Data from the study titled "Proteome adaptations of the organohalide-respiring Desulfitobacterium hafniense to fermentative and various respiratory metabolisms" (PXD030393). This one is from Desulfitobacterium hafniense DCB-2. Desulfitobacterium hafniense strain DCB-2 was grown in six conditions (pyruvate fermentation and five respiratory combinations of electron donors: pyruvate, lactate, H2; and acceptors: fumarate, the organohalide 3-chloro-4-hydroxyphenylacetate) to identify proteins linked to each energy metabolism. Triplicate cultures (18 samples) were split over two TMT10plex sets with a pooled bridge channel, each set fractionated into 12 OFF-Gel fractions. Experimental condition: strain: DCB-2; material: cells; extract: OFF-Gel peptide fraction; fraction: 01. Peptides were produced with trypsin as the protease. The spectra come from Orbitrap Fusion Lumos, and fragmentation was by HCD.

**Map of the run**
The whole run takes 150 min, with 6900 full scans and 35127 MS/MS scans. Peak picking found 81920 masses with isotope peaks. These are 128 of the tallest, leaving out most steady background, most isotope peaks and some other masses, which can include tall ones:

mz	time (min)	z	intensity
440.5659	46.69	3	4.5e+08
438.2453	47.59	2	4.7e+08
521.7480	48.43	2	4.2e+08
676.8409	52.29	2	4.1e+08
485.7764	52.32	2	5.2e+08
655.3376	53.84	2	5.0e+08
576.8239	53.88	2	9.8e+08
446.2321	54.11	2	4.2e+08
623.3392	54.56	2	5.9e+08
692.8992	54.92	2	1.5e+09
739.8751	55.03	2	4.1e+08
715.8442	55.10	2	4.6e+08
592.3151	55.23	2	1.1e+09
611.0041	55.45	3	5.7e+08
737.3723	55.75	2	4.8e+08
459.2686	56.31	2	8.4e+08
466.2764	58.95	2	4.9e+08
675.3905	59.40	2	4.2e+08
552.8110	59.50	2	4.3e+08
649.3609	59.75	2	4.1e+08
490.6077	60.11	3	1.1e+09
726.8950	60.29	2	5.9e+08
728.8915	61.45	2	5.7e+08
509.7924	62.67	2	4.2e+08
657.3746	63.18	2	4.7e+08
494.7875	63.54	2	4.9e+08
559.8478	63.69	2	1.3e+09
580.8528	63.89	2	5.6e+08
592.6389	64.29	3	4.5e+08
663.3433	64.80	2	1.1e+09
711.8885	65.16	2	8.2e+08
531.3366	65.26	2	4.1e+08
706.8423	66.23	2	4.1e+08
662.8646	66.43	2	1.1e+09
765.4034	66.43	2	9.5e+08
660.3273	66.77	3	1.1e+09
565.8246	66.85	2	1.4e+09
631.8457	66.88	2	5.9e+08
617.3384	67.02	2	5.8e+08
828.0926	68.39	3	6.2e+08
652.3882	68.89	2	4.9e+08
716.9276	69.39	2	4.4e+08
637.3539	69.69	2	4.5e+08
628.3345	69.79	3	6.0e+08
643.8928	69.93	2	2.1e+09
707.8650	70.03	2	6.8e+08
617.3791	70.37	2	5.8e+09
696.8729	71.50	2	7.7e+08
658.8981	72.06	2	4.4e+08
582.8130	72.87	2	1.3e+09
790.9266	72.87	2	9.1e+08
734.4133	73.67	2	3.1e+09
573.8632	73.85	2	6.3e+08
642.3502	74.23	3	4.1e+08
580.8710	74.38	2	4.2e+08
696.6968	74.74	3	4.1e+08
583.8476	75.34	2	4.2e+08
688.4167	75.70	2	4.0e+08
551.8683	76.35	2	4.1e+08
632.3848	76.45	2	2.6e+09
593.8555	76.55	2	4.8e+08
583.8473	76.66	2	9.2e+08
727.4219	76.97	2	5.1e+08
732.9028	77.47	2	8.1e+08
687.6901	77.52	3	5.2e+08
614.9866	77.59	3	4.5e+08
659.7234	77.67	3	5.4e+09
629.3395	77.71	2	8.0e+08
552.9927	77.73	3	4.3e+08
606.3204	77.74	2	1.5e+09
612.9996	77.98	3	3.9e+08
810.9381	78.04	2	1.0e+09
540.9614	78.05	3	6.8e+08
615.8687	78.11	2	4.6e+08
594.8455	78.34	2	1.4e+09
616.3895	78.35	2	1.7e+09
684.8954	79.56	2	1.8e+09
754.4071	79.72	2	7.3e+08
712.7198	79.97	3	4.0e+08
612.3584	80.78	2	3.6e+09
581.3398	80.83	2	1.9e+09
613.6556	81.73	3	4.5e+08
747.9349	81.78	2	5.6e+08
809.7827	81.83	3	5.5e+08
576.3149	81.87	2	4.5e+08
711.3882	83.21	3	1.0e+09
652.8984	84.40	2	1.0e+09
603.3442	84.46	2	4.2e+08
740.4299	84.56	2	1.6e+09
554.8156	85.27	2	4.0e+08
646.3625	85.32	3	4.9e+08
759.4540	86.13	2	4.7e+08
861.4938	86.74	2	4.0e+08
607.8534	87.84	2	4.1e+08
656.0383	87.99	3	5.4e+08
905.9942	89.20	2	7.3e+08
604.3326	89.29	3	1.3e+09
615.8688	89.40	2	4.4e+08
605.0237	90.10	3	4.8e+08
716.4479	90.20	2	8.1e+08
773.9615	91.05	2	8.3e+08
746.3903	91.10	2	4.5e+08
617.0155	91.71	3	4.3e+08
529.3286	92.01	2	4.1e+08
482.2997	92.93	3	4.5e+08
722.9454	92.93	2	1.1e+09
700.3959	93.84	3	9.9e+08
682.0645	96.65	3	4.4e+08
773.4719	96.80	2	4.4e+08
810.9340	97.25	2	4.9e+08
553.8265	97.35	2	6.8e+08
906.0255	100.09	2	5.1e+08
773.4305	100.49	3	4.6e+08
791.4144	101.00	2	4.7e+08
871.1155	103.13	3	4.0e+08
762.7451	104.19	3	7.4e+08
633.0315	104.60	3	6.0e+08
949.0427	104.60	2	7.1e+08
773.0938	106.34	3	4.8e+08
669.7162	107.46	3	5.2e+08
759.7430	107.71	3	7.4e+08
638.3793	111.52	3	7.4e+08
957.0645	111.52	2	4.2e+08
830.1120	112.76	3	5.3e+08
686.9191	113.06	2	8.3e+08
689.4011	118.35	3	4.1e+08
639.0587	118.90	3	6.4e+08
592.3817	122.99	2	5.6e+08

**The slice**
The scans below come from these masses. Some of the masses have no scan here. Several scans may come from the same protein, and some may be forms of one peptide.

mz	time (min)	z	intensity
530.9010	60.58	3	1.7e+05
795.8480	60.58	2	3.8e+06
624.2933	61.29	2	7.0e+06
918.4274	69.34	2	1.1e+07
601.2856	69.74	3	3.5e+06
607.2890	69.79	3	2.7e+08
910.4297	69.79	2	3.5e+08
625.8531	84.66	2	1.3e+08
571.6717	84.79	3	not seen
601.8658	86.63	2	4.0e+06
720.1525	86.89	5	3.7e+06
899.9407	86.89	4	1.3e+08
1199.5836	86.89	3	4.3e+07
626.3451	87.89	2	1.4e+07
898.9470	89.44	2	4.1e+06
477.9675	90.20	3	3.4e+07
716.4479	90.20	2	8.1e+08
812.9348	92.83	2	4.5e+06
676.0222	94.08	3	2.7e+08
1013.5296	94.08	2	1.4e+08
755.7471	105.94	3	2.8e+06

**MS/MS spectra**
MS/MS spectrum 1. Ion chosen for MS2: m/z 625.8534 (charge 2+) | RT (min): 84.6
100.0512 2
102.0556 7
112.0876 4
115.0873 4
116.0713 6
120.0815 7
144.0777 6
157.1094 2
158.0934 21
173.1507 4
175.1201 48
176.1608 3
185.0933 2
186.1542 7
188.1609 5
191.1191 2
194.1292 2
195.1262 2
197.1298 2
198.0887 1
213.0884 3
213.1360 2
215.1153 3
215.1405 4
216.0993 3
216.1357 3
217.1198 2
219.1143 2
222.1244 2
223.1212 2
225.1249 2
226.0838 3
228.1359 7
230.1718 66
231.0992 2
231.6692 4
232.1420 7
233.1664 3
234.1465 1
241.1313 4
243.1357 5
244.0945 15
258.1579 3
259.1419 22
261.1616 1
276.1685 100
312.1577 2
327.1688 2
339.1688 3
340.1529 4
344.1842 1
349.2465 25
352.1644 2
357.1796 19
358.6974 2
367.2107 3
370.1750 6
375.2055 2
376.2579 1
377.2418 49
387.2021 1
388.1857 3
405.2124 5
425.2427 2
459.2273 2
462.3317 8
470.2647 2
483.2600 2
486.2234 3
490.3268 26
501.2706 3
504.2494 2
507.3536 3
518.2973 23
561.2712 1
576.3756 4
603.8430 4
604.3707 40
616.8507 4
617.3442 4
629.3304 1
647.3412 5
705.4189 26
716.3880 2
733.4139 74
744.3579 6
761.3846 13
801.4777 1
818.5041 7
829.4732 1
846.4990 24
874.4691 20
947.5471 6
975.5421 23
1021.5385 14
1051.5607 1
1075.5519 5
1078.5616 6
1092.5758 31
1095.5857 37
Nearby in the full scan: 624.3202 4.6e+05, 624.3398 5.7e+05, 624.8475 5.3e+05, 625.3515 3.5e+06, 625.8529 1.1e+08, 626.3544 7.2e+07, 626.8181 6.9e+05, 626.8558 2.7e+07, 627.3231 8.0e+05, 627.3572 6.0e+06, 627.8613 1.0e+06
Top hit: (tmt)-FINELETR - very high
From: Urocanate reductase (Dhaf_4309, B8FUP4)
Identified fragments:
- y1, 175.12
- y2, 276.17
- y3, 405.21
- y4, 518.30
- y5, 647.34
- y6, 761.38
- y7, 874.47
- b1, 377.24
- b2, 490.33
- b3, 604.37
- b4, 733.41
- b5, 846.50
- b6, 975.54
- y1-H2O, 157.11
- y1-NH3, 158.09
- y2-H2O, 258.16
- y2-NH3, 259.14
- y3-H2O, 387.20
- y3-NH3, 388.19
- y4-NH3, 501.27
- y5-H2O, 629.33
- y6-NH3, 744.36
- b4-NH3, 716.39
- b5-NH3, 829.47
- a1, 349.25
- a2, 462.33
- a3, 576.38
- a4, 705.42
- a5, 818.50
- a6, 947.55
- p-H2O(2+), 616.85
- p-NH3(2+), 617.34
- internal ET-H2O, 213.09
- internal EL-CO, 215.14
- internal NE-CO, 216.10
- internal EL-H2O, 225.12
- internal NE-H2O, 226.08
- internal IN, 228.14
- internal ET, 231.10
- internal EL, 243.14
- internal NE, 244.09
- internal INE-H2O, 339.17
- internal LET, 344.18
- internal INE, 357.18
- internal INEL, 470.26
- internal NELE, 486.22
- immonium E, 102.06
- immonium R-NH3, 112.09
- immonium F, 120.08
- whole tag, 230.17

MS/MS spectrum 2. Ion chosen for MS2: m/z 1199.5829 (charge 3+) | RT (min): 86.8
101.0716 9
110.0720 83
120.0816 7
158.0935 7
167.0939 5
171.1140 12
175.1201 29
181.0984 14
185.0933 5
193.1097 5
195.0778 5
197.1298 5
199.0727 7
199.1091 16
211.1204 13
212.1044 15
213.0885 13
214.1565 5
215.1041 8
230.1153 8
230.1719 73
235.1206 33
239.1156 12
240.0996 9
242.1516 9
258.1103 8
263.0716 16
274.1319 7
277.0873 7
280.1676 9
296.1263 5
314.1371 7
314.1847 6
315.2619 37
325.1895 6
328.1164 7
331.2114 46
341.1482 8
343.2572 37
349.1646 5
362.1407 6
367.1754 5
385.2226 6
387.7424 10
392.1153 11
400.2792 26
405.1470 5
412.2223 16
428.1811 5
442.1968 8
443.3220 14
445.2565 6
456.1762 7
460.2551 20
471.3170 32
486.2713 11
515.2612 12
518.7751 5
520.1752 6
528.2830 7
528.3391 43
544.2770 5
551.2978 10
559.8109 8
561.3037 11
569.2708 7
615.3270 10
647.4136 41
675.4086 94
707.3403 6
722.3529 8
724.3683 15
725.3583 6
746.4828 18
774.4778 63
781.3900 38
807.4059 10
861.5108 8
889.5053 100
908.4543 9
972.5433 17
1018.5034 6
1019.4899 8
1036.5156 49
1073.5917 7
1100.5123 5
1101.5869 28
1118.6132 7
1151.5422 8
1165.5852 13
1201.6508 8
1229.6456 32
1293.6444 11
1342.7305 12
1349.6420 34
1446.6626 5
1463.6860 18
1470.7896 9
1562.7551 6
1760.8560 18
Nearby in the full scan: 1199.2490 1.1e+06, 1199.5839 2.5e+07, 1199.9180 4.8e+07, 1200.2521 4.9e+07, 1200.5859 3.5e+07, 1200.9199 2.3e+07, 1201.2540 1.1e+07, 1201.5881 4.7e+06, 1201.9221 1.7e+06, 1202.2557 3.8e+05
Top hit: (tmt)-IGAGFVDM(ox)EQIQTHPTVNPTDQTM(ox)YTEGVR - very high
From: Urocanate reductase (Dhaf_4309, B8FUP4)
Identified fragments:
- y1, 175.12
- y3, 331.21
- y4, 460.26
- y5, 561.30
- y6, 724.37
- y9, 1100.51
- b1, 343.26
- b2, 400.28
- b3, 471.32
- b4, 528.34
- b5, 675.41
- b6, 774.48
- b7, 889.51
- b9, 1165.59
- b10, 1293.64
- y1-NH3, 158.09
- y3-NH3, 314.18
- y5-NH3, 544.28
- y6-NH3, 707.34
- y7-CH4SO, 807.41
- y8-CH4SO, 908.45
- y9-CH4SO, 1036.52
- y10-CH4SO, 1151.54
- y12-CH4SO, 1349.64
- y13-CH4SO, 1463.69
- y14-CH4SO, 1562.76
- y16-CH4SO, 1760.86
- b8-CH4SO, 972.54
- b9-CH4SO, 1101.59
- b10-CH4SO, 1229.65
- b11-CH4SO, 1342.73
- b12-CH4SO, 1470.79
- a1, 315.26
- a3, 443.32
- a5, 647.41
- a6, 746.48
- a7, 861.51
- internal PT-CO, 171.11
- internal PT-H2O, 181.10
- internal PT, 199.11
- internal TH-CO, 211.12
- internal NP, 212.10
- internal QI-CO, 214.16
- internal VD, 215.10
- internal QT, 230.12
- internal HP, 235.12
- internal TH, 239.12
- internal EQ-H2O, 240.10
- internal QI, 242.15
- internal EQ, 258.11
- internal DM(ox), 263.07
- internal M(ox)E, 277.09
- internal PTD-H2O, 296.13
- internal PTD, 314.14
- internal QTH-H2O, 349.16
- internal VDM(ox), 362.14
- internal QTH, 367.18
- internal DM(ox)E, 392.12
- internal M(ox)EQ, 405.15
- internal PTVN, 412.22
- internal NPTD, 428.18
- internal PTDQ, 442.20
- internal DM(ox)EQ, 520.18
- immonium Q, 101.07
- immonium H, 110.07
- immonium F, 120.08
- whole tag, 230.17

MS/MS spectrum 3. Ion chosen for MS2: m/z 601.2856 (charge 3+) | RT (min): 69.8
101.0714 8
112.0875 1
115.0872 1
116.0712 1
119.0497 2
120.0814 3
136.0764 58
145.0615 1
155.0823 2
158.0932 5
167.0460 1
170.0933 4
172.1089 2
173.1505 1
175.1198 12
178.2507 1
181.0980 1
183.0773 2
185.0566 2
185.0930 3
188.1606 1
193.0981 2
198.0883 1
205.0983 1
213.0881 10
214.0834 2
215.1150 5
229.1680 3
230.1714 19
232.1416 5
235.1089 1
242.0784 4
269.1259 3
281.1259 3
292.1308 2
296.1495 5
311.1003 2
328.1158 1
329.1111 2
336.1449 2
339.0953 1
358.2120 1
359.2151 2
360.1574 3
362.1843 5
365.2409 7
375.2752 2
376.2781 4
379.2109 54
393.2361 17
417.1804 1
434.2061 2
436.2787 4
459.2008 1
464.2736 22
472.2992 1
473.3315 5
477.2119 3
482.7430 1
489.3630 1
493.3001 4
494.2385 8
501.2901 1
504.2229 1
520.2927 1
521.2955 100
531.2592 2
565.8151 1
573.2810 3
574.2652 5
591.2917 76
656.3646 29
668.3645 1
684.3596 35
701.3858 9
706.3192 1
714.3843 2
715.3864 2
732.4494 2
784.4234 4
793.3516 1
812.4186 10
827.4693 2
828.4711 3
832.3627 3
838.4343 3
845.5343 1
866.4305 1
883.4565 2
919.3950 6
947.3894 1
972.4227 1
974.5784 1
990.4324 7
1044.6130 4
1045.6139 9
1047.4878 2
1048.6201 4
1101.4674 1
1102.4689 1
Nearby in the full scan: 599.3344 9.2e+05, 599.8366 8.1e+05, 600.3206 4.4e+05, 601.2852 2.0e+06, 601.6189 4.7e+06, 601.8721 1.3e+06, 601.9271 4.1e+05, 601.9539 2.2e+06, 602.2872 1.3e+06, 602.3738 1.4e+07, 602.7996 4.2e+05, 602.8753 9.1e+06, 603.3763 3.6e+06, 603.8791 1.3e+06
Top hit: (tmt)-YAGYQAS(-h2o)GSDPDFGR - moderate; or (tmt)-YAGYQASGS(-h2o)DPDFGR - very low
From: Urocanate reductase (Dhaf_4309, B8FUP4)
Identified fragments for the leading candidate:
- y1, 175.12
- y2, 232.14
- y3, 379.21
- y4, 494.24
- y5, 591.29
- y5(2+), 296.15
- y6, 706.32
- y7, 793.35
- y9, 919.40
- y10, 990.43
- b1, 393.24
- b2, 464.27
- b3, 521.30
- b4, 684.36
- b5, 812.42
- b6, 883.46
- y1-NH3, 158.09
- y2-NH3, 215.12
- y3-NH3, 362.18
- y4-NH3, 477.21
- y5-H2O, 573.28
- y5-NH3, 574.27
- y8-H2O, 832.36
- y8-NH3(2+), 417.18
- y10-H2O, 972.42
- y11-NH3, 1101.47
- b6-NH3, 866.43
- a1, 365.24
- a2, 436.28
- a3, 493.30
- a4, 656.36
- a5, 784.42
- internal GS, 145.06
- internal DP-CO, 185.09
- internal AS(-h2o)G, 198.09
- internal FG, 205.10
- internal DP, 213.09
- internal S(-h2o)GS, 214.08
- internal QAS(-h2o), 269.13
- internal YQ, 292.13
- internal DPD, 328.12
- internal S(-h2o)GSD, 329.11
- internal PDF, 360.16
- immonium Q, 101.07
- immonium R-NH3, 112.09
- immonium F, 120.08
- immonium Y, 136.08
- whole tag, 230.17
- y11-NH3 M+1, 1102.47

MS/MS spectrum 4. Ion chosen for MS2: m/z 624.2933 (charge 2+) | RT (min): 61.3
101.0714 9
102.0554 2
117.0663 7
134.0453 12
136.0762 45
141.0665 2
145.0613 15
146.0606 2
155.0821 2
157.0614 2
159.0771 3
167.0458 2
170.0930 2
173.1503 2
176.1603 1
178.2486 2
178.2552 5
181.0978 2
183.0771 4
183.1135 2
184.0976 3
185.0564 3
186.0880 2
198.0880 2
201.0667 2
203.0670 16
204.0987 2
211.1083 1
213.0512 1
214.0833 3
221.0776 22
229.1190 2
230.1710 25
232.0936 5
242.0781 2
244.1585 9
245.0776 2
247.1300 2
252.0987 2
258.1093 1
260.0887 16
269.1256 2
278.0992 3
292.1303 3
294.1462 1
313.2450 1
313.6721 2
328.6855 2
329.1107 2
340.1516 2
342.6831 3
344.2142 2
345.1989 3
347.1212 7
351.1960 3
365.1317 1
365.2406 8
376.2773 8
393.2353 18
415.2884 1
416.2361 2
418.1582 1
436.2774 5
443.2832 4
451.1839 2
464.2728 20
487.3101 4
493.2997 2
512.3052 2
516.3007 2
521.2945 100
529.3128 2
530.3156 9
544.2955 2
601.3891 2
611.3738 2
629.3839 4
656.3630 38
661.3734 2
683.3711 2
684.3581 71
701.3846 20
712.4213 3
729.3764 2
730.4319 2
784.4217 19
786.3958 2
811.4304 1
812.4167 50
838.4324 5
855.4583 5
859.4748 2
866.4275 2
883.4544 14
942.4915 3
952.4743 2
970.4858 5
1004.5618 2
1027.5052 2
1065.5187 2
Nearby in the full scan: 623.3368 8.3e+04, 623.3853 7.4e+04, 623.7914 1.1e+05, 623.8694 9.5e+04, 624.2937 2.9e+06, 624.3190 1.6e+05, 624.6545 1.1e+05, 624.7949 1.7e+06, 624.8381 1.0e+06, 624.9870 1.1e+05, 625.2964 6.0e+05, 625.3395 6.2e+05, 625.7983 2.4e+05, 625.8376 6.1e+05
Top hit: (tmt)-YAGYQASGSD - very high
From: Urocanate reductase (Dhaf_4309, B8FUP4)
Identified fragments:
- y1, 134.05
- y2, 221.08
- y3, 278.10
- y4, 365.13
- b1, 393.24
- b2, 464.27
- b3, 521.29
- b4, 684.36
- b5, 812.42
- b6, 883.45
- b7, 970.49
- b8, 1027.51
- y2-H2O, 203.07
- y3-H2O, 260.09
- y4-H2O, 347.12
- y5-H2O, 418.16
- b6-NH3, 866.43
- b7-H2O, 952.47
- a1, 365.24
- a2, 436.28
- a3, 493.30
- a4, 656.36
- a5, 784.42
- a6, 855.46
- a7, 942.49
- internal SG-CO, 117.07
- internal AS-H2O, 141.07
- internal SG, 145.06
- internal AS, 159.08
- internal SGS-H2O, 214.08
- internal SGS, 232.09
- internal YQ, 292.13
- immonium Q, 101.07
- immonium Y, 136.08
- whole tag, 230.17

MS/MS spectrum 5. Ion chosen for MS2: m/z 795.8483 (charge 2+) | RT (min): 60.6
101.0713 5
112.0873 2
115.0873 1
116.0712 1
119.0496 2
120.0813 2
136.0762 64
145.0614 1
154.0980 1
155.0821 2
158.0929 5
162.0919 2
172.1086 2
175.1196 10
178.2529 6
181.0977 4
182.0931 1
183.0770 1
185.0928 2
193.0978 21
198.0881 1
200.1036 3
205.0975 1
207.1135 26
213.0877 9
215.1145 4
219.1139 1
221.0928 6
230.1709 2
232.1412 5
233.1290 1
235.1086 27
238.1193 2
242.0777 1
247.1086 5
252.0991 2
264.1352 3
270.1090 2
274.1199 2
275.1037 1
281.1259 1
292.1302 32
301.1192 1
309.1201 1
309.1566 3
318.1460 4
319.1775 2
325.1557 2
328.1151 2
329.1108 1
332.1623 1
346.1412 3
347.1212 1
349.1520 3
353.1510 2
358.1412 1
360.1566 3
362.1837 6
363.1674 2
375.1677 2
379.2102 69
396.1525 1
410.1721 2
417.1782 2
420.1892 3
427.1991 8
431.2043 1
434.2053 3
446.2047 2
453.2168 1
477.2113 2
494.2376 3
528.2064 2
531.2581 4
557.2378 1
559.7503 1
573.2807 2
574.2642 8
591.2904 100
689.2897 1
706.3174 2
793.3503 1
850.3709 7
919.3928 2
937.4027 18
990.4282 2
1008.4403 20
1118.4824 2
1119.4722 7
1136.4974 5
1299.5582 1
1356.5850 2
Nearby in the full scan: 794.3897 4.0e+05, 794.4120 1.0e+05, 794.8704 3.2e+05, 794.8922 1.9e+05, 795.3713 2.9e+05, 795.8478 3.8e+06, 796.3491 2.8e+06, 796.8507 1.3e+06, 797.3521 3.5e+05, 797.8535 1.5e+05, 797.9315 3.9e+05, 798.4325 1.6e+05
Top hit: YAGYQASGSDPDFGR - very high
From: Urocanate reductase (Dhaf_4309, B8FUP4)
Identified fragments:
- y1, 175.12
- y2, 232.14
- y3, 379.21
- y4, 494.24
- y5, 591.29
- y6, 706.32
- y7, 793.35
- y8, 850.37
- y9, 937.40
- y10, 1008.44
- y11, 1136.50
- y12, 1299.56
- y13, 1356.59
- b2, 235.11
- b3, 292.13
- y1-NH3, 158.09
- y2-NH3, 215.11
- y3-NH3, 362.18
- y4-NH3, 477.21
- y5-H2O, 573.28
- y5-NH3, 574.26
- y6-NH3, 689.29
- y8-NH3(2+), 417.18
- y9-H2O, 919.39
- y10-H2O, 990.43
- y11-H2O, 1118.48
- y11-NH3, 1119.47
- y11-H2O(2+), 559.75
- b3-H2O, 274.12
- a2, 207.11
- a3, 264.14
- internal SG, 145.06
- internal QA-CO, 172.11
- internal DP-CO, 185.09
- internal GY-CO, 193.10
- internal QA, 200.10
- internal FG, 205.10
- internal DP, 213.09
- internal GY, 221.09
- internal DPD, 328.12
- internal SGSD, 347.12
- internal GYQ, 349.15
- internal PDF, 360.16
- internal YQA, 363.17
- internal AGYQ, 420.19
- immonium Q, 101.07
- immonium R-NH3, 112.09
- immonium F, 120.08
- immonium Y, 136.08

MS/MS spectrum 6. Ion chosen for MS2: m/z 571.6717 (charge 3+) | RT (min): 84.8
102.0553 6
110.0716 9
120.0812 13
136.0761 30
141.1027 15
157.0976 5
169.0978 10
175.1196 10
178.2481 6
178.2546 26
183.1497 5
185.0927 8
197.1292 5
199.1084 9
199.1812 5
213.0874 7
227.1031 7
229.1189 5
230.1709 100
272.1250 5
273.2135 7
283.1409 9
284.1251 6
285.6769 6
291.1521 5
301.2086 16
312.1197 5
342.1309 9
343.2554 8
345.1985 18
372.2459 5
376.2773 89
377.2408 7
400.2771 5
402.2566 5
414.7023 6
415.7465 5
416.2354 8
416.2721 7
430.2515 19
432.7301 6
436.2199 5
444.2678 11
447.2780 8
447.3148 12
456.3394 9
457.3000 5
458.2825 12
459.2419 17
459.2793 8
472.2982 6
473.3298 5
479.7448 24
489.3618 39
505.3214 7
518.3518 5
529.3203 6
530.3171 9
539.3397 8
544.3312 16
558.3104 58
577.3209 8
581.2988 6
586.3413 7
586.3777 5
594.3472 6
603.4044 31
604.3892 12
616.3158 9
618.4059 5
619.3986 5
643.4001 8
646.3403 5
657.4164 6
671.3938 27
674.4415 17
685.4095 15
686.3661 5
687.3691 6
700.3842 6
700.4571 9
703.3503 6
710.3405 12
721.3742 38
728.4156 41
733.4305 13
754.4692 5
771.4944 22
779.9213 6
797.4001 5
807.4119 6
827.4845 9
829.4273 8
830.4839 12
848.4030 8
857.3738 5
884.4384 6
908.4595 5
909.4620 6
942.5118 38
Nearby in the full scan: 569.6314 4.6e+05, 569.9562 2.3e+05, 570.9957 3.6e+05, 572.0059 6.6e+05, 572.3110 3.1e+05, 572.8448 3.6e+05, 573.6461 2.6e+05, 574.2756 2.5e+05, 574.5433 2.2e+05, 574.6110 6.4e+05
Top hit: (tmt)-AEQIGVDPANLK(tmt) - very high
From: Urocanate reductase (Dhaf_4309, B8FUP4)
Identified fragments:
- y1, 376.28
- y2, 489.36
- y3, 603.40
- y4, 674.44
- y5, 771.49
- b1, 301.21
- b2, 430.25
- b3, 558.31
- b4, 671.39
- b5, 728.42
- b6, 827.48
- b7, 942.51
- y3-NH3, 586.38
- y4-NH3, 657.42
- y5-NH3, 754.47
- a1, 273.21
- a2, 402.26
- a3, 530.32
- a4, 643.40
- internal GVD, 272.13
- internal PAN, 283.14
- internal DPA, 284.13
- immonium E, 102.06
- whole tag, 230.17

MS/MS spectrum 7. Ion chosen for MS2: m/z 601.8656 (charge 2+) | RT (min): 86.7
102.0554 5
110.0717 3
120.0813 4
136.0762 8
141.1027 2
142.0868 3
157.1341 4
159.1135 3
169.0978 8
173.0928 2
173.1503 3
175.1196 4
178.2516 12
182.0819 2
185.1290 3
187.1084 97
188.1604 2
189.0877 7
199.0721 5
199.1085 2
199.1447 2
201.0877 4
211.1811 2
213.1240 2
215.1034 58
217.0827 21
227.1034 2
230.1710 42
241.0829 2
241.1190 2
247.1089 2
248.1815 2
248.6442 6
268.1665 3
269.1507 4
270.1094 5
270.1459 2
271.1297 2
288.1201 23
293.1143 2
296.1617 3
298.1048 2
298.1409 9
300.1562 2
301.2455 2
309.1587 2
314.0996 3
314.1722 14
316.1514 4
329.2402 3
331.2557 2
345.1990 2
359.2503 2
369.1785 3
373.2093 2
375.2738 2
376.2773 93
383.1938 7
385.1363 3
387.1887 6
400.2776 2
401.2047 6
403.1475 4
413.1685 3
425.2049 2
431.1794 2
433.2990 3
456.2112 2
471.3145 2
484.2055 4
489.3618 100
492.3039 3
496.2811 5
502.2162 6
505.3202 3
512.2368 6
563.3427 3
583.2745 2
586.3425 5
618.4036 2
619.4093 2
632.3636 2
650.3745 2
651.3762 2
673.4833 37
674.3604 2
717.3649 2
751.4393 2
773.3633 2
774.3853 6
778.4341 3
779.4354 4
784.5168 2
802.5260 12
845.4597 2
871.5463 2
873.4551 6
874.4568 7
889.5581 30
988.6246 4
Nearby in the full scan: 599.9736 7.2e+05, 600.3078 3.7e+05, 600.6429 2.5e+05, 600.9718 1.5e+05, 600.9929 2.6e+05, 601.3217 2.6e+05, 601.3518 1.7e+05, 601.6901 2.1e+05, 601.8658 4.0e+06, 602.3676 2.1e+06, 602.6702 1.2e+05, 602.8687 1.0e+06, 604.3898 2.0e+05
Top hit: DVVSEAILK(tmt) - very high
From: Urocanate reductase (Dhaf_4309, B8FUP4)
Identified fragments:
- y1, 376.28
- y2, 489.36
- y4, 673.48
- y5, 802.53
- y6, 889.56
- y7, 988.62
- b2, 215.10
- b3, 314.17
- b4, 401.20
- y1-NH3, 359.25
- y5-H2O, 784.52
- y6-H2O, 871.55
- b3-H2O, 296.16
- b4-H2O, 383.19
- b5-H2O, 512.24
- b6-H2O, 583.27
- a2, 187.11
- a4, 373.21
- internal AI-CO, 157.13
- internal EA-CO, 173.09
- internal AI, 185.13
- internal SE-CO, 189.09
- internal SE-H2O, 199.07
- internal VV, 199.14
- internal EA, 201.09
- internal SE, 217.08
- internal SEA-H2O, 270.11
- internal SEA, 288.12
- internal VSE-H2O, 298.14
- internal VSE, 316.15
- internal VSEA, 387.19
- immonium E, 102.06
- whole tag, 230.17

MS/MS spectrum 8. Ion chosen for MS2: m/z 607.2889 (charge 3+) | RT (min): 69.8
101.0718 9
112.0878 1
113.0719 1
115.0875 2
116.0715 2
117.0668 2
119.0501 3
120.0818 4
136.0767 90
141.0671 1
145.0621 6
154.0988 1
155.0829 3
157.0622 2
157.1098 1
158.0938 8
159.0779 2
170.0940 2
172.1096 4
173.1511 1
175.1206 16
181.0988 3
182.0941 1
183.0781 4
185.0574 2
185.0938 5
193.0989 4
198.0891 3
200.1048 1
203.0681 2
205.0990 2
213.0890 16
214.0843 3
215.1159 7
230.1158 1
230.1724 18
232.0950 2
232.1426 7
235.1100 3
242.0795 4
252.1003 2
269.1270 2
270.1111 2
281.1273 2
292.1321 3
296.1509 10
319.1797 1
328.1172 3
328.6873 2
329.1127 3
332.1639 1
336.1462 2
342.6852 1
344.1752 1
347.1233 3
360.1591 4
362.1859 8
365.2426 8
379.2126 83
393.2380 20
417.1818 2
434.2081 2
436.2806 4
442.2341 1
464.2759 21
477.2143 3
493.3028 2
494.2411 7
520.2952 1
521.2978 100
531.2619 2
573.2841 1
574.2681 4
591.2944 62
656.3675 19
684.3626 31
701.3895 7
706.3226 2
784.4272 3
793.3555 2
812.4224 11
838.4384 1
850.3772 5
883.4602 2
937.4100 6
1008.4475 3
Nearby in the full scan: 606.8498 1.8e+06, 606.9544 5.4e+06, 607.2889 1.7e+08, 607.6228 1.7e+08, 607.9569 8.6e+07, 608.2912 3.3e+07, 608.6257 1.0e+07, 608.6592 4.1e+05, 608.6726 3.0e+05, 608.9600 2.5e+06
Compared with scan 5, this peptide measures about 229.16 Da heavier. Shared peaks include scan 5's y3, y4, y5, y6, y7, y8, y9 and y10. Moved by the same mass: scan 5's b2 to 464.28, b3 to 521.30.
Top hit: (tmt)-YAGYQASGSDPDFGR - very high
From: Urocanate reductase (Dhaf_4309, B8FUP4)
Identified fragments:
- y1, 175.12
- y2, 232.14
- y3, 379.21
- y4, 494.24
- y5, 591.29
- y5(2+), 296.15
- y6, 706.32
- y7, 793.36
- y8, 850.38
- y9, 937.41
- y10, 1008.45
- b1, 393.24
- b2, 464.28
- b3, 521.30
- b4, 684.36
- b5, 812.42
- b6, 883.46
- y1-H2O, 157.11
- y1-NH3, 158.09
- y2-NH3, 215.12
- y3-NH3, 362.19
- y4-NH3, 477.21
- y5-H2O, 573.28
- y5-NH3, 574.27
- y8-NH3(2+), 417.18
- a1, 365.24
- a2, 436.28
- a3, 493.30
- a4, 656.37
- a5, 784.43
- internal SG-CO, 117.07
- internal AS-H2O, 141.07
- internal SG, 145.06
- internal AS, 159.08
- internal QA-CO, 172.11
- internal SD-H2O, 185.06
- internal DP-CO, 185.09
- internal QA, 200.10
- internal SD, 203.07
- internal FG, 205.10
- internal DP, 213.09
- internal SGS-H2O, 214.08
- internal SGS, 232.10
- internal YQ, 292.13
- internal DPD, 328.12
- internal SGSD, 347.12
- internal PDF, 360.16
- immonium Q, 101.07
- immonium R-NH3, 112.09
- immonium F, 120.08
- immonium Y, 136.08
- whole tag, 230.17

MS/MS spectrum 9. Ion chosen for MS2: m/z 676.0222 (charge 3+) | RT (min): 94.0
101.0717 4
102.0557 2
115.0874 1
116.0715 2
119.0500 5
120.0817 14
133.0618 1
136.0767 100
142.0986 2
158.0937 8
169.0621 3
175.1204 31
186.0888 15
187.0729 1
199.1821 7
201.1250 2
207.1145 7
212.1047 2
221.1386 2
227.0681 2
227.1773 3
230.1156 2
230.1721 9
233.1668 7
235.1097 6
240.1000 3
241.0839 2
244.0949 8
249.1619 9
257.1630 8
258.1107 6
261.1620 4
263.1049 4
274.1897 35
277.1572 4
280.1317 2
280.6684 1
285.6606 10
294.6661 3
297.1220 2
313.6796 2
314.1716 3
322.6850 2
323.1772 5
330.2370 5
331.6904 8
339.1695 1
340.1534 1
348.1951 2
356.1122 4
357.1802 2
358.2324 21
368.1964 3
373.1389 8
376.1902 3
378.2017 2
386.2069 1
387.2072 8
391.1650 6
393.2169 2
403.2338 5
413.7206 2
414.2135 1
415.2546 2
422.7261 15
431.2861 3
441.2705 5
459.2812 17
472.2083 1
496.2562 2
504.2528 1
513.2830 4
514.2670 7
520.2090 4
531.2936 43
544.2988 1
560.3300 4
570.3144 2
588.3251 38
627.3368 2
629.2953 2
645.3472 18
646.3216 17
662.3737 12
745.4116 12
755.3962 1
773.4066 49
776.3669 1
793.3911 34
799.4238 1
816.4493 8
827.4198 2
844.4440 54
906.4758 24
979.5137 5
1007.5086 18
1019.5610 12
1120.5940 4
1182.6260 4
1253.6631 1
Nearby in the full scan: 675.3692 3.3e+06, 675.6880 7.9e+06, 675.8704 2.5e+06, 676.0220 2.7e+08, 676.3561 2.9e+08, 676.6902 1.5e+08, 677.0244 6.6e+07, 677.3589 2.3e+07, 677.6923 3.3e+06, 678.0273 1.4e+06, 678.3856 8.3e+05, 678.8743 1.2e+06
Top hit: (tmt)-QTEGQAYLLFDQEVR - very high
From: Urocanate reductase (Dhaf_4309, B8FUP4)
Identified fragments:
- y1, 175.12
- y2, 274.19
- y3, 403.23
- y4, 531.29
- y5, 646.32
- y6, 793.39
- y7, 906.48
- y8, 1019.56
- y9, 1182.63
- y10, 1253.66
- y10(2+), 627.34
- b1, 358.23
- b2, 459.28
- b3, 588.33
- b4, 645.35
- b5, 773.41
- b6, 844.44
- b7, 1007.51
- b8, 1120.59
- y1-NH3, 158.09
- y2-NH3, 257.16
- y3-NH3, 386.21
- y4-H2O, 513.28
- y4-NH3, 514.27
- y5-NH3, 629.30
- y6-NH3, 776.37
- b2-H2O, 441.27
- b3-H2O, 570.31
- b5-H2O, 755.40
- b6-NH3, 827.42
- a1, 330.24
- a2, 431.29
- a3, 560.33
- a5, 745.41
- a6, 816.45
- a7, 979.51
- internal EG-H2O, 169.06
- internal GQ, 186.09
- internal EG, 187.07
- internal LL-CO, 199.18
- internal AY-CO, 207.11
- internal LL, 227.18
- internal QE-CO, 230.12
- internal LF-CO, 233.17
- internal AY, 235.11
- internal QE-H2O, 240.10
- internal DQ, 244.09
- internal YL-CO, 249.16
- internal QE, 258.11
- internal LF, 261.16
- internal FD, 263.10
- internal YL, 277.16
- internal QEV-H2O, 339.17
- internal AYL, 348.20
- internal QEV, 357.18
- internal DQE, 373.14
- internal LFD, 376.19
- internal FDQ, 391.17
- internal DQEV, 472.21
- internal LFDQ, 504.25
- internal FDQE, 520.21
- immonium Q, 101.07
- immonium E, 102.06
- immonium F, 120.08
- immonium Y, 136.08
- whole tag, 230.17

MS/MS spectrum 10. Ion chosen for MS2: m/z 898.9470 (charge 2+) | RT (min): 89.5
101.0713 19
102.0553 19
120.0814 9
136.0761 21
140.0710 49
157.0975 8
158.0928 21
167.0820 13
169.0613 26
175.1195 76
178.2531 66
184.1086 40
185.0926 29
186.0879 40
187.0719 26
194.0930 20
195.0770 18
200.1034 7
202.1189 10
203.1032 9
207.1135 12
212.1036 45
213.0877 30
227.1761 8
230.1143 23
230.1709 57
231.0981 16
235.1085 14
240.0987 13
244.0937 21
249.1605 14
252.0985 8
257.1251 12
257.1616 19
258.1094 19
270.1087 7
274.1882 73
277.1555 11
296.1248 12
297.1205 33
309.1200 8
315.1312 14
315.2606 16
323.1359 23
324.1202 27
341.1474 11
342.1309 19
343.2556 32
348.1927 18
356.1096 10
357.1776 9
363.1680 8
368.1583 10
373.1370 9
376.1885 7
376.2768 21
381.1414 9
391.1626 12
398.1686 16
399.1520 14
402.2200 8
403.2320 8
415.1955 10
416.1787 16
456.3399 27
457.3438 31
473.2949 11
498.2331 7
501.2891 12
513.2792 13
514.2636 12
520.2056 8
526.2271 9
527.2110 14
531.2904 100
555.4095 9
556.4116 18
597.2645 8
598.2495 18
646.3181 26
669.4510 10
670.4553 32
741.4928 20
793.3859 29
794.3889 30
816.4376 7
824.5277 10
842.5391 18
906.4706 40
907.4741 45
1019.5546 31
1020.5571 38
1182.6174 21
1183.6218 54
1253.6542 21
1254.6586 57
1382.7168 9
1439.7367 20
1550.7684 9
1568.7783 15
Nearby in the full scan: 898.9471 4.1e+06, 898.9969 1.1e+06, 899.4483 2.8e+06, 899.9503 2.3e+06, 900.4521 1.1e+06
Compared with scan 9, this peptide measures about 229.17 Da lighter. Recurring here: scan 9's y3, y4, y5, y6, y7, y8, y9 and y10. Shifted by that mass: scan 9's b2 to 230.11, b4 to 416.18.
Top hit: QTEGQAYLLFDQEVR - very high
From: Urocanate reductase (Dhaf_4309, B8FUP4)
Identified fragments:
- y1, 175.12
- y2, 274.19
- y3, 403.23
- y4, 531.29
- y5, 646.32
- y6, 793.39
- y7, 906.47
- y8, 1019.55
- y9, 1182.62
- y10, 1253.65
- b2, 230.11
- b4, 416.18
- y1-NH3, 158.09
- y2-NH3, 257.16
- y4-H2O, 513.28
- y4-NH3, 514.26
- b2-H2O, 212.10
- b2-NH3, 213.09
- b3-H2O, 341.15
- b3-NH3, 342.13
- b4-H2O, 398.17
- b4-NH3, 399.15
- b5-H2O, 526.23
- b5-NH3, 527.21
- b6-H2O, 597.26
- b6-NH3, 598.25
- a1, 101.07
- a2, 202.12
- internal GQA, 257.13
- internal EGQ-H2O, 297.12
- internal EGQ, 315.13
- internal AYL, 348.19
- internal QEV, 357.18
- internal QAY, 363.17
- internal DQE, 373.14
- internal LFD, 376.19
- internal FDQ, 391.16
- internal FDQE, 520.21
- immonium E, 102.06
- immonium F, 120.08
- immonium Y, 136.08
- y6 M+1, 794.39
- y7 M+1, 907.47
- y8 M+1, 1020.56

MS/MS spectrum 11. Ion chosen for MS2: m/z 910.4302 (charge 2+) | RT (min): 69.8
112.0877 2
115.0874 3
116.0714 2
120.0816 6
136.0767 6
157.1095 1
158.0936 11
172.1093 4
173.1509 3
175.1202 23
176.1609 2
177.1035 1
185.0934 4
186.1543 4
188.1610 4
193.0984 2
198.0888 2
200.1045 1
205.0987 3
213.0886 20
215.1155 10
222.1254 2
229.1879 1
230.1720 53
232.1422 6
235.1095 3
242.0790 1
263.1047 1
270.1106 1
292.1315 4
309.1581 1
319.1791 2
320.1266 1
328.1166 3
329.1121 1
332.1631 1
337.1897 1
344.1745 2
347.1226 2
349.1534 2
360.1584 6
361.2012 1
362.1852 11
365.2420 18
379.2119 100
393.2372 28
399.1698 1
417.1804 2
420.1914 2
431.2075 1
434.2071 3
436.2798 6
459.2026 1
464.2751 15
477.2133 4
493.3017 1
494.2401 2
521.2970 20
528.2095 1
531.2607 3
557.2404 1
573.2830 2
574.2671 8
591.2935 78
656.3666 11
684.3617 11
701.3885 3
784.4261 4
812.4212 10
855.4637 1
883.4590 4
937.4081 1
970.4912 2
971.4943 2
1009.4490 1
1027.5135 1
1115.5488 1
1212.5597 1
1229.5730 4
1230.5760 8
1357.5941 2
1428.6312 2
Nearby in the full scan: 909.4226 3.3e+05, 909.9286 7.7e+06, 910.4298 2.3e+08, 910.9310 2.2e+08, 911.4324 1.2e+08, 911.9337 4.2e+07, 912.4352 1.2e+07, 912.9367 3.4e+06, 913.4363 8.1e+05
Same neutral mass as scan 8, at another charge and at about the same time. Recurring here: that scan's b5, b6, y1, y2, y3, y4, y5 and y9.
Top hit: (tmt)-YAGYQASGSDPDFGR - very high
From: Urocanate reductase (Dhaf_4309, B8FUP4)
Identified fragments:
- y1, 175.12
- y2, 232.14
- y3, 379.21
- y4, 494.24
- y5, 591.29
- y9, 937.41
- b1, 393.24
- b2, 464.28
- b3, 521.30
- b4, 684.36
- b5, 812.42
- b6, 883.46
- b7, 970.49
- b8, 1027.51
- b10, 1229.57
- y1-H2O, 157.11
- y1-NH3, 158.09
- y2-NH3, 215.12
- y3-H2O, 361.20
- y3-NH3, 362.19
- y4-NH3, 477.21
- y5-H2O, 573.28
- y5-NH3, 574.27
- y8-NH3(2+), 417.18
- a1, 365.24
- a2, 436.28
- a3, 493.30
- a4, 656.37
- a5, 784.43
- a6, 855.46
- internal QA-CO, 172.11
- internal FG-CO, 177.10
- internal DP-CO, 185.09
- internal QA, 200.10
- internal FG, 205.10
- internal DP, 213.09
- internal DF-CO, 235.11
- internal DF, 263.10
- internal YQ, 292.13
- internal DFG, 320.13
- internal DPD, 328.12
- internal SGSD, 347.12
- internal GYQ, 349.15
- internal PDF, 360.16
- internal AGYQ, 420.19
- immonium R-NH3, 112.09
- immonium F, 120.08
- immonium Y, 136.08
- whole tag, 230.17
- b7 M+1, 971.49

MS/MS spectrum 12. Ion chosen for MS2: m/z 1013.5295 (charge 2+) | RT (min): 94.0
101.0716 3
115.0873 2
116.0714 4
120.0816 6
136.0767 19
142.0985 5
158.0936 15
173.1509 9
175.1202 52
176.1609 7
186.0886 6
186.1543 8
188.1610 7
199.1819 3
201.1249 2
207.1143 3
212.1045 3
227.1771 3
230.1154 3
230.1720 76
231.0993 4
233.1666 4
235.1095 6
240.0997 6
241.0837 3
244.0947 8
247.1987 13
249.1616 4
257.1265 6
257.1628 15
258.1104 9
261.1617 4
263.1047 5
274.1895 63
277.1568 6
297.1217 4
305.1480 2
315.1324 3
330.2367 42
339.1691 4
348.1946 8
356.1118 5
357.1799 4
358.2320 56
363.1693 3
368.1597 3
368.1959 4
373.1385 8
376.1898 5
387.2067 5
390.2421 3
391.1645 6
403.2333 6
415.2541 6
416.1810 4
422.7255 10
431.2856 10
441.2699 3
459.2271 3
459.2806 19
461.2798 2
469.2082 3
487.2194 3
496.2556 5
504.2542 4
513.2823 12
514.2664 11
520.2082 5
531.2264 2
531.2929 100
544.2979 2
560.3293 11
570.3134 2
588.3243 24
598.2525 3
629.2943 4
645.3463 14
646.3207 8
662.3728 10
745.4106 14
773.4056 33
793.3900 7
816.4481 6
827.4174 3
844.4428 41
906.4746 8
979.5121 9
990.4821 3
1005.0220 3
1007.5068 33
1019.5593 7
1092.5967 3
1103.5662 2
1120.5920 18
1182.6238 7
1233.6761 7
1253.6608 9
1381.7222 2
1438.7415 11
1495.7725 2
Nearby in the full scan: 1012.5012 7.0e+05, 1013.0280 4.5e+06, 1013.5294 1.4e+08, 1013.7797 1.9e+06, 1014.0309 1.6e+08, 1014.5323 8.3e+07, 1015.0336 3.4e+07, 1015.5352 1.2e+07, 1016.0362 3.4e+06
The same neutral mass as scan 9, at another charge and at about the same time. Shared peaks include scan 9's y3, y4, y5, y6, y7, y8, y9 and y10.
Top hit: (tmt)-QTEGQAYLLFDQEVR - very high
From: Urocanate reductase (Dhaf_4309, B8FUP4)
Identified fragments:
- y1, 175.12
- y2, 274.19
- y3, 403.23
- y4, 531.29
- y5, 646.32
- y6, 793.39
- y7, 906.47
- y8, 1019.56
- y9, 1182.62
- y10, 1253.66
- y11, 1381.72
- y12, 1438.74
- b1, 358.23
- b2, 459.28
- b3, 588.32
- b4, 645.35
- b5, 773.41
- b6, 844.44
- b7, 1007.51
- b8, 1120.59
- b9, 1233.68
- b11, 1495.77
- y1-NH3, 158.09
- y2-NH3, 257.16
- y4-H2O, 513.28
- y4-NH3, 514.27
- y5-NH3, 629.29
- b2-H2O, 441.27
- b3-H2O, 570.31
- b6-NH3, 827.42
- b7-NH3, 990.48
- b8-NH3, 1103.57
- a1, 330.24
- a2, 431.29
- a3, 560.33
- a5, 745.41
- a6, 816.45
- a7, 979.51
- a8, 1092.60
- p-NH3(2+), 1005.02
- internal GQ, 186.09
- internal LL-CO, 199.18
- internal AY-CO, 207.11
- internal LL, 227.18
- internal QE-CO, 230.12
- internal TE, 231.10
- internal LF-CO, 233.17
- internal AY, 235.11
- internal QE-H2O, 240.10
- internal DQ, 244.09
- internal YL-CO, 249.16
- internal GQA, 257.13
- internal QE, 258.11
- internal LF, 261.16
- internal FD, 263.10
- internal YL, 277.16
- internal EGQ-H2O, 297.12
- internal EGQ, 315.13
- internal QEV-H2O, 339.17
- internal AYL, 348.19
- internal QEV, 357.18
- internal QAY, 363.17
- internal DQE, 373.14
- internal LFD, 376.19
- internal YLL, 390.24
- internal FDQ, 391.16
- internal TEGQ, 416.18
- internal AYLL, 461.28
- internal FDQE, 520.21
- immonium Q, 101.07
- immonium F, 120.08
- immonium Y, 136.08
- whole tag, 230.17

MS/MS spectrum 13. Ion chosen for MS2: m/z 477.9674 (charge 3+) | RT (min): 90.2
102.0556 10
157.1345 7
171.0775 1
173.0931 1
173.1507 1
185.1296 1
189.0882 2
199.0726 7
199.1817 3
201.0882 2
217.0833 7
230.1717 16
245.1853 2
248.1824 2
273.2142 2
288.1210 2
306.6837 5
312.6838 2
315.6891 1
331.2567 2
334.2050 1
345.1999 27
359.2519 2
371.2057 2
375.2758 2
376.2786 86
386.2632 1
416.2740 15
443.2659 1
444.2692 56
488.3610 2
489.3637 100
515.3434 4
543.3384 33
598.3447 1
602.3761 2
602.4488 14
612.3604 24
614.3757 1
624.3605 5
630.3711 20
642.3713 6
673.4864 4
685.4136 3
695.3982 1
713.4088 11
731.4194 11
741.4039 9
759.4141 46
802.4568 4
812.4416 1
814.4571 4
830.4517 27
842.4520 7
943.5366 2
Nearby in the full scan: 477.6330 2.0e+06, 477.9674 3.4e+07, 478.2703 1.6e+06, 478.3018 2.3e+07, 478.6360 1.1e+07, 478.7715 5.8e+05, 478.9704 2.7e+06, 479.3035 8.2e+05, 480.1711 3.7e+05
Compared with scan 7, this peptide measures about 229.16 Da heavier. Shared peaks include that scan's y1, y2 and y4. Moved by the same mass: that scan's b2 to 444.27, b3 to 543.34, b4 to 630.37.
Top hit: (tmt)-DVVSEAILK(tmt) - very high
From: Urocanate reductase (Dhaf_4309, B8FUP4)
Identified fragments:
- y1, 376.28
- y2, 489.36
- y2(2+), 245.19
- y3, 602.45
- y4, 673.49
- b1, 345.20
- b2, 444.27
- b3, 543.34
- b4, 630.37
- b5, 759.41
- b6, 830.45
- b7, 943.54
- y1-NH3, 359.25
- b4-H2O, 612.36
- b5-H2O, 741.40
- b6-H2O, 812.44
- a2, 416.27
- a3, 515.34
- a4, 602.38
- a5, 731.42
- a6, 802.46
- internal AI-CO, 157.13
- internal EA-CO, 173.09
- internal AI, 185.13
- internal SE-CO, 189.09
- internal SE-H2O, 199.07
- internal EA, 201.09
- internal SE, 217.08
- internal SEA, 288.12
- immonium E, 102.06
- whole tag, 230.17

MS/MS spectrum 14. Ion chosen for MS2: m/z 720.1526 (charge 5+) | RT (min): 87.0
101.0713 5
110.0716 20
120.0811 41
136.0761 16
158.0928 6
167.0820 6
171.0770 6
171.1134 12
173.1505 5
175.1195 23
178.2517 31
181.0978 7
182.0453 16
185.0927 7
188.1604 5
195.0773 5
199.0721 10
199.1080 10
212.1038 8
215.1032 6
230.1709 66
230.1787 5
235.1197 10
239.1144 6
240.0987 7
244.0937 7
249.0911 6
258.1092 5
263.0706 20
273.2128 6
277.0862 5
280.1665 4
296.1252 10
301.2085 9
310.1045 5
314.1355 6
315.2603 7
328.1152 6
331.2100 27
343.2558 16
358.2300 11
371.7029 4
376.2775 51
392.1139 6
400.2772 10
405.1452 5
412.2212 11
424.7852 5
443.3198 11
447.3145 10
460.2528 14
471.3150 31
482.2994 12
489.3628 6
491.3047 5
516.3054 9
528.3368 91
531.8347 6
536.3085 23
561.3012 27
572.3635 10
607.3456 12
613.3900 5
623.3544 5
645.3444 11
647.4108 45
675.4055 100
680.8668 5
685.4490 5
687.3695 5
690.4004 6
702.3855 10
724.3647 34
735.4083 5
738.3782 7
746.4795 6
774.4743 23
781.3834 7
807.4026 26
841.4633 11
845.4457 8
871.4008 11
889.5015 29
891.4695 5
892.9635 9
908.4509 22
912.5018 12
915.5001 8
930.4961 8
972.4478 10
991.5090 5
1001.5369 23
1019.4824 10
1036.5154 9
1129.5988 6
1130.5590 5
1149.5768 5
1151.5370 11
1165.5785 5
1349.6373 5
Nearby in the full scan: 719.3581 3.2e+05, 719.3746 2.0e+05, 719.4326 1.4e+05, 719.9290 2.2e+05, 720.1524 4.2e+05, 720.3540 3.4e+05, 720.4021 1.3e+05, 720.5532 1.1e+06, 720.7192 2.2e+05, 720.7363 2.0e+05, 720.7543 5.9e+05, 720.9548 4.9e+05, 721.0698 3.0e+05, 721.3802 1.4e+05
Same neutral mass as scan 2, in a different charge state and at about the same time. Recurring here: that scan's b6, b7, b9, y1, y3, y4, y5 and y6.
Top hit: (tmt)-IGAGFVDM(ox)EQIQTHPTVNPTDQTM(ox)YTEGVR - very high
From: Urocanate reductase (Dhaf_4309, B8FUP4)
Identified fragments:
- y1, 175.12
- y3, 331.21
- y4, 460.25
- y5, 561.30
- y6, 724.36
- y7, 871.40
- y8, 972.45
- b1, 343.26
- b2, 400.28
- b3, 471.32
- b4, 528.34
- b5, 675.41
- b6, 774.47
- b7, 889.50
- b9, 1165.58
- y1-NH3, 158.09
- y7-CH4SO, 807.40
- y8-CH4SO, 908.45
- y9-CH4SO, 1036.52
- y10-CH4SO, 1151.54
- y12-CH4SO, 1349.64
- a1, 315.26
- a3, 443.32
- a5, 647.41
- a6, 746.48
- internal PT-CO, 171.11
- internal PT-H2O, 181.10
- internal PT, 199.11
- internal NP, 212.10
- internal VD, 215.10
- internal HP, 235.12
- internal TH, 239.11
- internal EQ-H2O, 240.10
- internal DQ, 244.09
- internal TM(ox), 249.09
- internal EQ, 258.11
- internal DM(ox), 263.07
- internal M(ox)E, 277.09
- internal PTD-H2O, 296.13
- internal PTD, 314.14
- internal DM(ox)E, 392.11
- internal M(ox)EQ, 405.15
- internal PTVN, 412.22
- immonium Q, 101.07
- immonium H, 110.07
- immonium F, 120.08
- immonium Y, 136.08
- whole tag, 230.17

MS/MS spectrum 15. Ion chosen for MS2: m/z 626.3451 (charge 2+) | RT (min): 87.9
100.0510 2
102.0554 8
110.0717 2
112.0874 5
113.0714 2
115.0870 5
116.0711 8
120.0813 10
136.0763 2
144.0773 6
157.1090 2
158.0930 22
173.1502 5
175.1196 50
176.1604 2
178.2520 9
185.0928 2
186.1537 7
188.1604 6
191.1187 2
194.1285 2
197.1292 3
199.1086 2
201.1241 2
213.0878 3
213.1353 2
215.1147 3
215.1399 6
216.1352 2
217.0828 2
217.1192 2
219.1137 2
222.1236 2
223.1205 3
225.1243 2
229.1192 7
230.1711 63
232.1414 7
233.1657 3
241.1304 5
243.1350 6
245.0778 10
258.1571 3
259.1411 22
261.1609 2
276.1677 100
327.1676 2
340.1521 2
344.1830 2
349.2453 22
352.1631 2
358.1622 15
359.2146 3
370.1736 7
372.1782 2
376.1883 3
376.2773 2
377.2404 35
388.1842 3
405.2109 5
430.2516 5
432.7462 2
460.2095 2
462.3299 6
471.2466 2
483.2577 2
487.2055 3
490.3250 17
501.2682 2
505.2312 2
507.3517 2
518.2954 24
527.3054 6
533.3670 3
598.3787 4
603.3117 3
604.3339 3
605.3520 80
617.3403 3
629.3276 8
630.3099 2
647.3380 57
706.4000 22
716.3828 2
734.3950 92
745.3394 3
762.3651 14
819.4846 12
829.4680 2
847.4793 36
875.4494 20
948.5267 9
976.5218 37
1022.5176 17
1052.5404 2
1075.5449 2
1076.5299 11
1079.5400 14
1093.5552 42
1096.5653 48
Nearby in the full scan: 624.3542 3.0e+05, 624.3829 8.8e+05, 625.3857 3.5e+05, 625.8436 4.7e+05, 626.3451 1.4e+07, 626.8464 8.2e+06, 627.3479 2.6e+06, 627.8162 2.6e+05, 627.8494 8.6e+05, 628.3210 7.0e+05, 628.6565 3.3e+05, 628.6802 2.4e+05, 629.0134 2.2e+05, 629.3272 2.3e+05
Compared with scan 1, this peptide measures about 0.98 Da heavier. Shared peaks include that scan's b1, b2, y1, y2, y3, y4 and y5. Moved by the same mass: that scan's b3 to 605.35, b4 to 734.40, b5 to 847.48, b6 to 976.52, y6 to 762.37.
Top hit: (tmt)-FIN(deam)ELETR - very high
From: Urocanate reductase (Dhaf_4309, B8FUP4)
Identified fragments:
- y1, 175.12
- y2, 276.17
- y3, 405.21
- y4, 518.30
- y5, 647.34
- y6, 762.37
- y7, 875.45
- b1, 377.24
- b2, 490.33
- b3, 605.35
- b4, 734.40
- b5, 847.48
- b6, 976.52
- y1-H2O, 157.11
- y1-NH3, 158.09
- y2-H2O, 258.16
- y2-NH3, 259.14
- y3-NH3, 388.18
- y4-NH3, 501.27
- y5-H2O, 629.33
- y5-NH3, 630.31
- y6-NH3, 745.34
- b4-H2O, 716.38
- b5-H2O, 829.47
- a1, 349.25
- a2, 462.33
- a4, 706.40
- a5, 819.48
- a6, 948.53
- p-H2O(2+), 617.34
- internal IN(deam)-CO, 201.12
- internal EL-CO, 215.14
- internal N(deam)E-CO, 217.08
- internal EL-H2O, 225.12
- internal IN(deam), 229.12
- internal EL, 243.14
- internal N(deam)E, 245.08
- internal IN(deam)E-H2O, 340.15
- internal LET, 344.18
- internal IN(deam)E, 358.16
- internal ELE, 372.18
- internal IN(deam)EL, 471.25
- internal N(deam)ELE, 487.21
- immonium E, 102.06
- immonium R-NH3, 112.09
- immonium F, 120.08
- whole tag, 230.17

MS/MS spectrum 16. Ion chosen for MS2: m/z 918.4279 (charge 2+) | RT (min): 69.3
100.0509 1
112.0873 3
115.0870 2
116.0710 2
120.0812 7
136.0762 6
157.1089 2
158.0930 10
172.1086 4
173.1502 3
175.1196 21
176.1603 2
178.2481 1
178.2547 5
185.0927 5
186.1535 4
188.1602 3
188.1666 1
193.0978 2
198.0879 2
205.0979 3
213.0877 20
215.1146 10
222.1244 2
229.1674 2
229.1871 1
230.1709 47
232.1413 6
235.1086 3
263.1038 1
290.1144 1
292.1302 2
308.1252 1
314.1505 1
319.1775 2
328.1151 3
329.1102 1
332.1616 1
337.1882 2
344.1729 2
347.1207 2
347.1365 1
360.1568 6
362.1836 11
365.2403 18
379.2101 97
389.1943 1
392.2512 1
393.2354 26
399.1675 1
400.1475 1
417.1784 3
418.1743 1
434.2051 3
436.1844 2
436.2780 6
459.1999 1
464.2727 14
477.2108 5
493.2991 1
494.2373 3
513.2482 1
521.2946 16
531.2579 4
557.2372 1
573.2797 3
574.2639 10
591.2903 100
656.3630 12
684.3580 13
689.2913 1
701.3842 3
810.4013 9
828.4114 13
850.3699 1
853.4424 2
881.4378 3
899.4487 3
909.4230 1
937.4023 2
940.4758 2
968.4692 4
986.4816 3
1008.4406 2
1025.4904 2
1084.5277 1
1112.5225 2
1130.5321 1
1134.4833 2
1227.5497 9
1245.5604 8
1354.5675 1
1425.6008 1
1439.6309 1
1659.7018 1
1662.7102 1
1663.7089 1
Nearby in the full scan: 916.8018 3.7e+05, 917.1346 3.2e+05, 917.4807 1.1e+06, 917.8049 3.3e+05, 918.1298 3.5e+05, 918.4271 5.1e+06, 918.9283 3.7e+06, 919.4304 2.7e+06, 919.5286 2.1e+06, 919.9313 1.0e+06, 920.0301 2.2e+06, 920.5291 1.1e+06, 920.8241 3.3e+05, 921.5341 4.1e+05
Top hit: unknown

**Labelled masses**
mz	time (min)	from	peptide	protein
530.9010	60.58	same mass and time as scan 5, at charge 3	YAGYQASGSDPDFGR	Urocanate reductase (B8FUP4)
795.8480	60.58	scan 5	YAGYQASGSDPDFGR	Urocanate reductase (B8FUP4)
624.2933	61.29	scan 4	(tmt)-YAGYQASGSD	Urocanate reductase (B8FUP4)
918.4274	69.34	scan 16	not assigned	-
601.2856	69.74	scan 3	(tmt)-YAGYQAS(-h2o)GSDPDFGR (site uncertain)	Urocanate reductase (B8FUP4)
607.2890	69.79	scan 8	(tmt)-YAGYQASGSDPDFGR	Urocanate reductase (B8FUP4)
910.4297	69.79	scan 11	(tmt)-YAGYQASGSDPDFGR	Urocanate reductase (B8FUP4)
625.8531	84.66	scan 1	(tmt)-FINELETR	Urocanate reductase (B8FUP4)
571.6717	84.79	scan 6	(tmt)-AEQIGVDPANLK(tmt)	Urocanate reductase (B8FUP4)
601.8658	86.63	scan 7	DVVSEAILK(tmt)	Urocanate reductase (B8FUP4)
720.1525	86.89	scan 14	(tmt)-IGAGFVDM(ox)EQIQTHPTVNPTDQTM(ox)YTEGVR	Urocanate reductase (B8FUP4)
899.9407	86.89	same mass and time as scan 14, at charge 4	(tmt)-IGAGFVDM(ox)EQIQTHPTVNPTDQTM(ox)YTEGVR	Urocanate reductase (B8FUP4)
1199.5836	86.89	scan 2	(tmt)-IGAGFVDM(ox)EQIQTHPTVNPTDQTM(ox)YTEGVR	Urocanate reductase (B8FUP4)
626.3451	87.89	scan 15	(tmt)-FIN(deam)ELETR	Urocanate reductase (B8FUP4)
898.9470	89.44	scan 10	QTEGQAYLLFDQEVR	Urocanate reductase (B8FUP4)
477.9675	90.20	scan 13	(tmt)-DVVSEAILK(tmt)	Urocanate reductase (B8FUP4)
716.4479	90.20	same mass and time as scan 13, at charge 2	(tmt)-DVVSEAILK(tmt)	Urocanate reductase (B8FUP4)
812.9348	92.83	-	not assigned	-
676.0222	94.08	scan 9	(tmt)-QTEGQAYLLFDQEVR	Urocanate reductase (B8FUP4)
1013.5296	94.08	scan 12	(tmt)-QTEGQAYLLFDQEVR	Urocanate reductase (B8FUP4)
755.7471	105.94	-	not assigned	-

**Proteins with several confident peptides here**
- Scans 1, 2, 3, 4, 5, 6, 7, 8, 9, 10, 11, 12, 13, 14 and 15: 7 peptides of Urocanate reductase (Dhaf_4309, B8FUP4). These scans cover residues 268-297, 311-342, 367-378 and 384-398 of its 598 residues.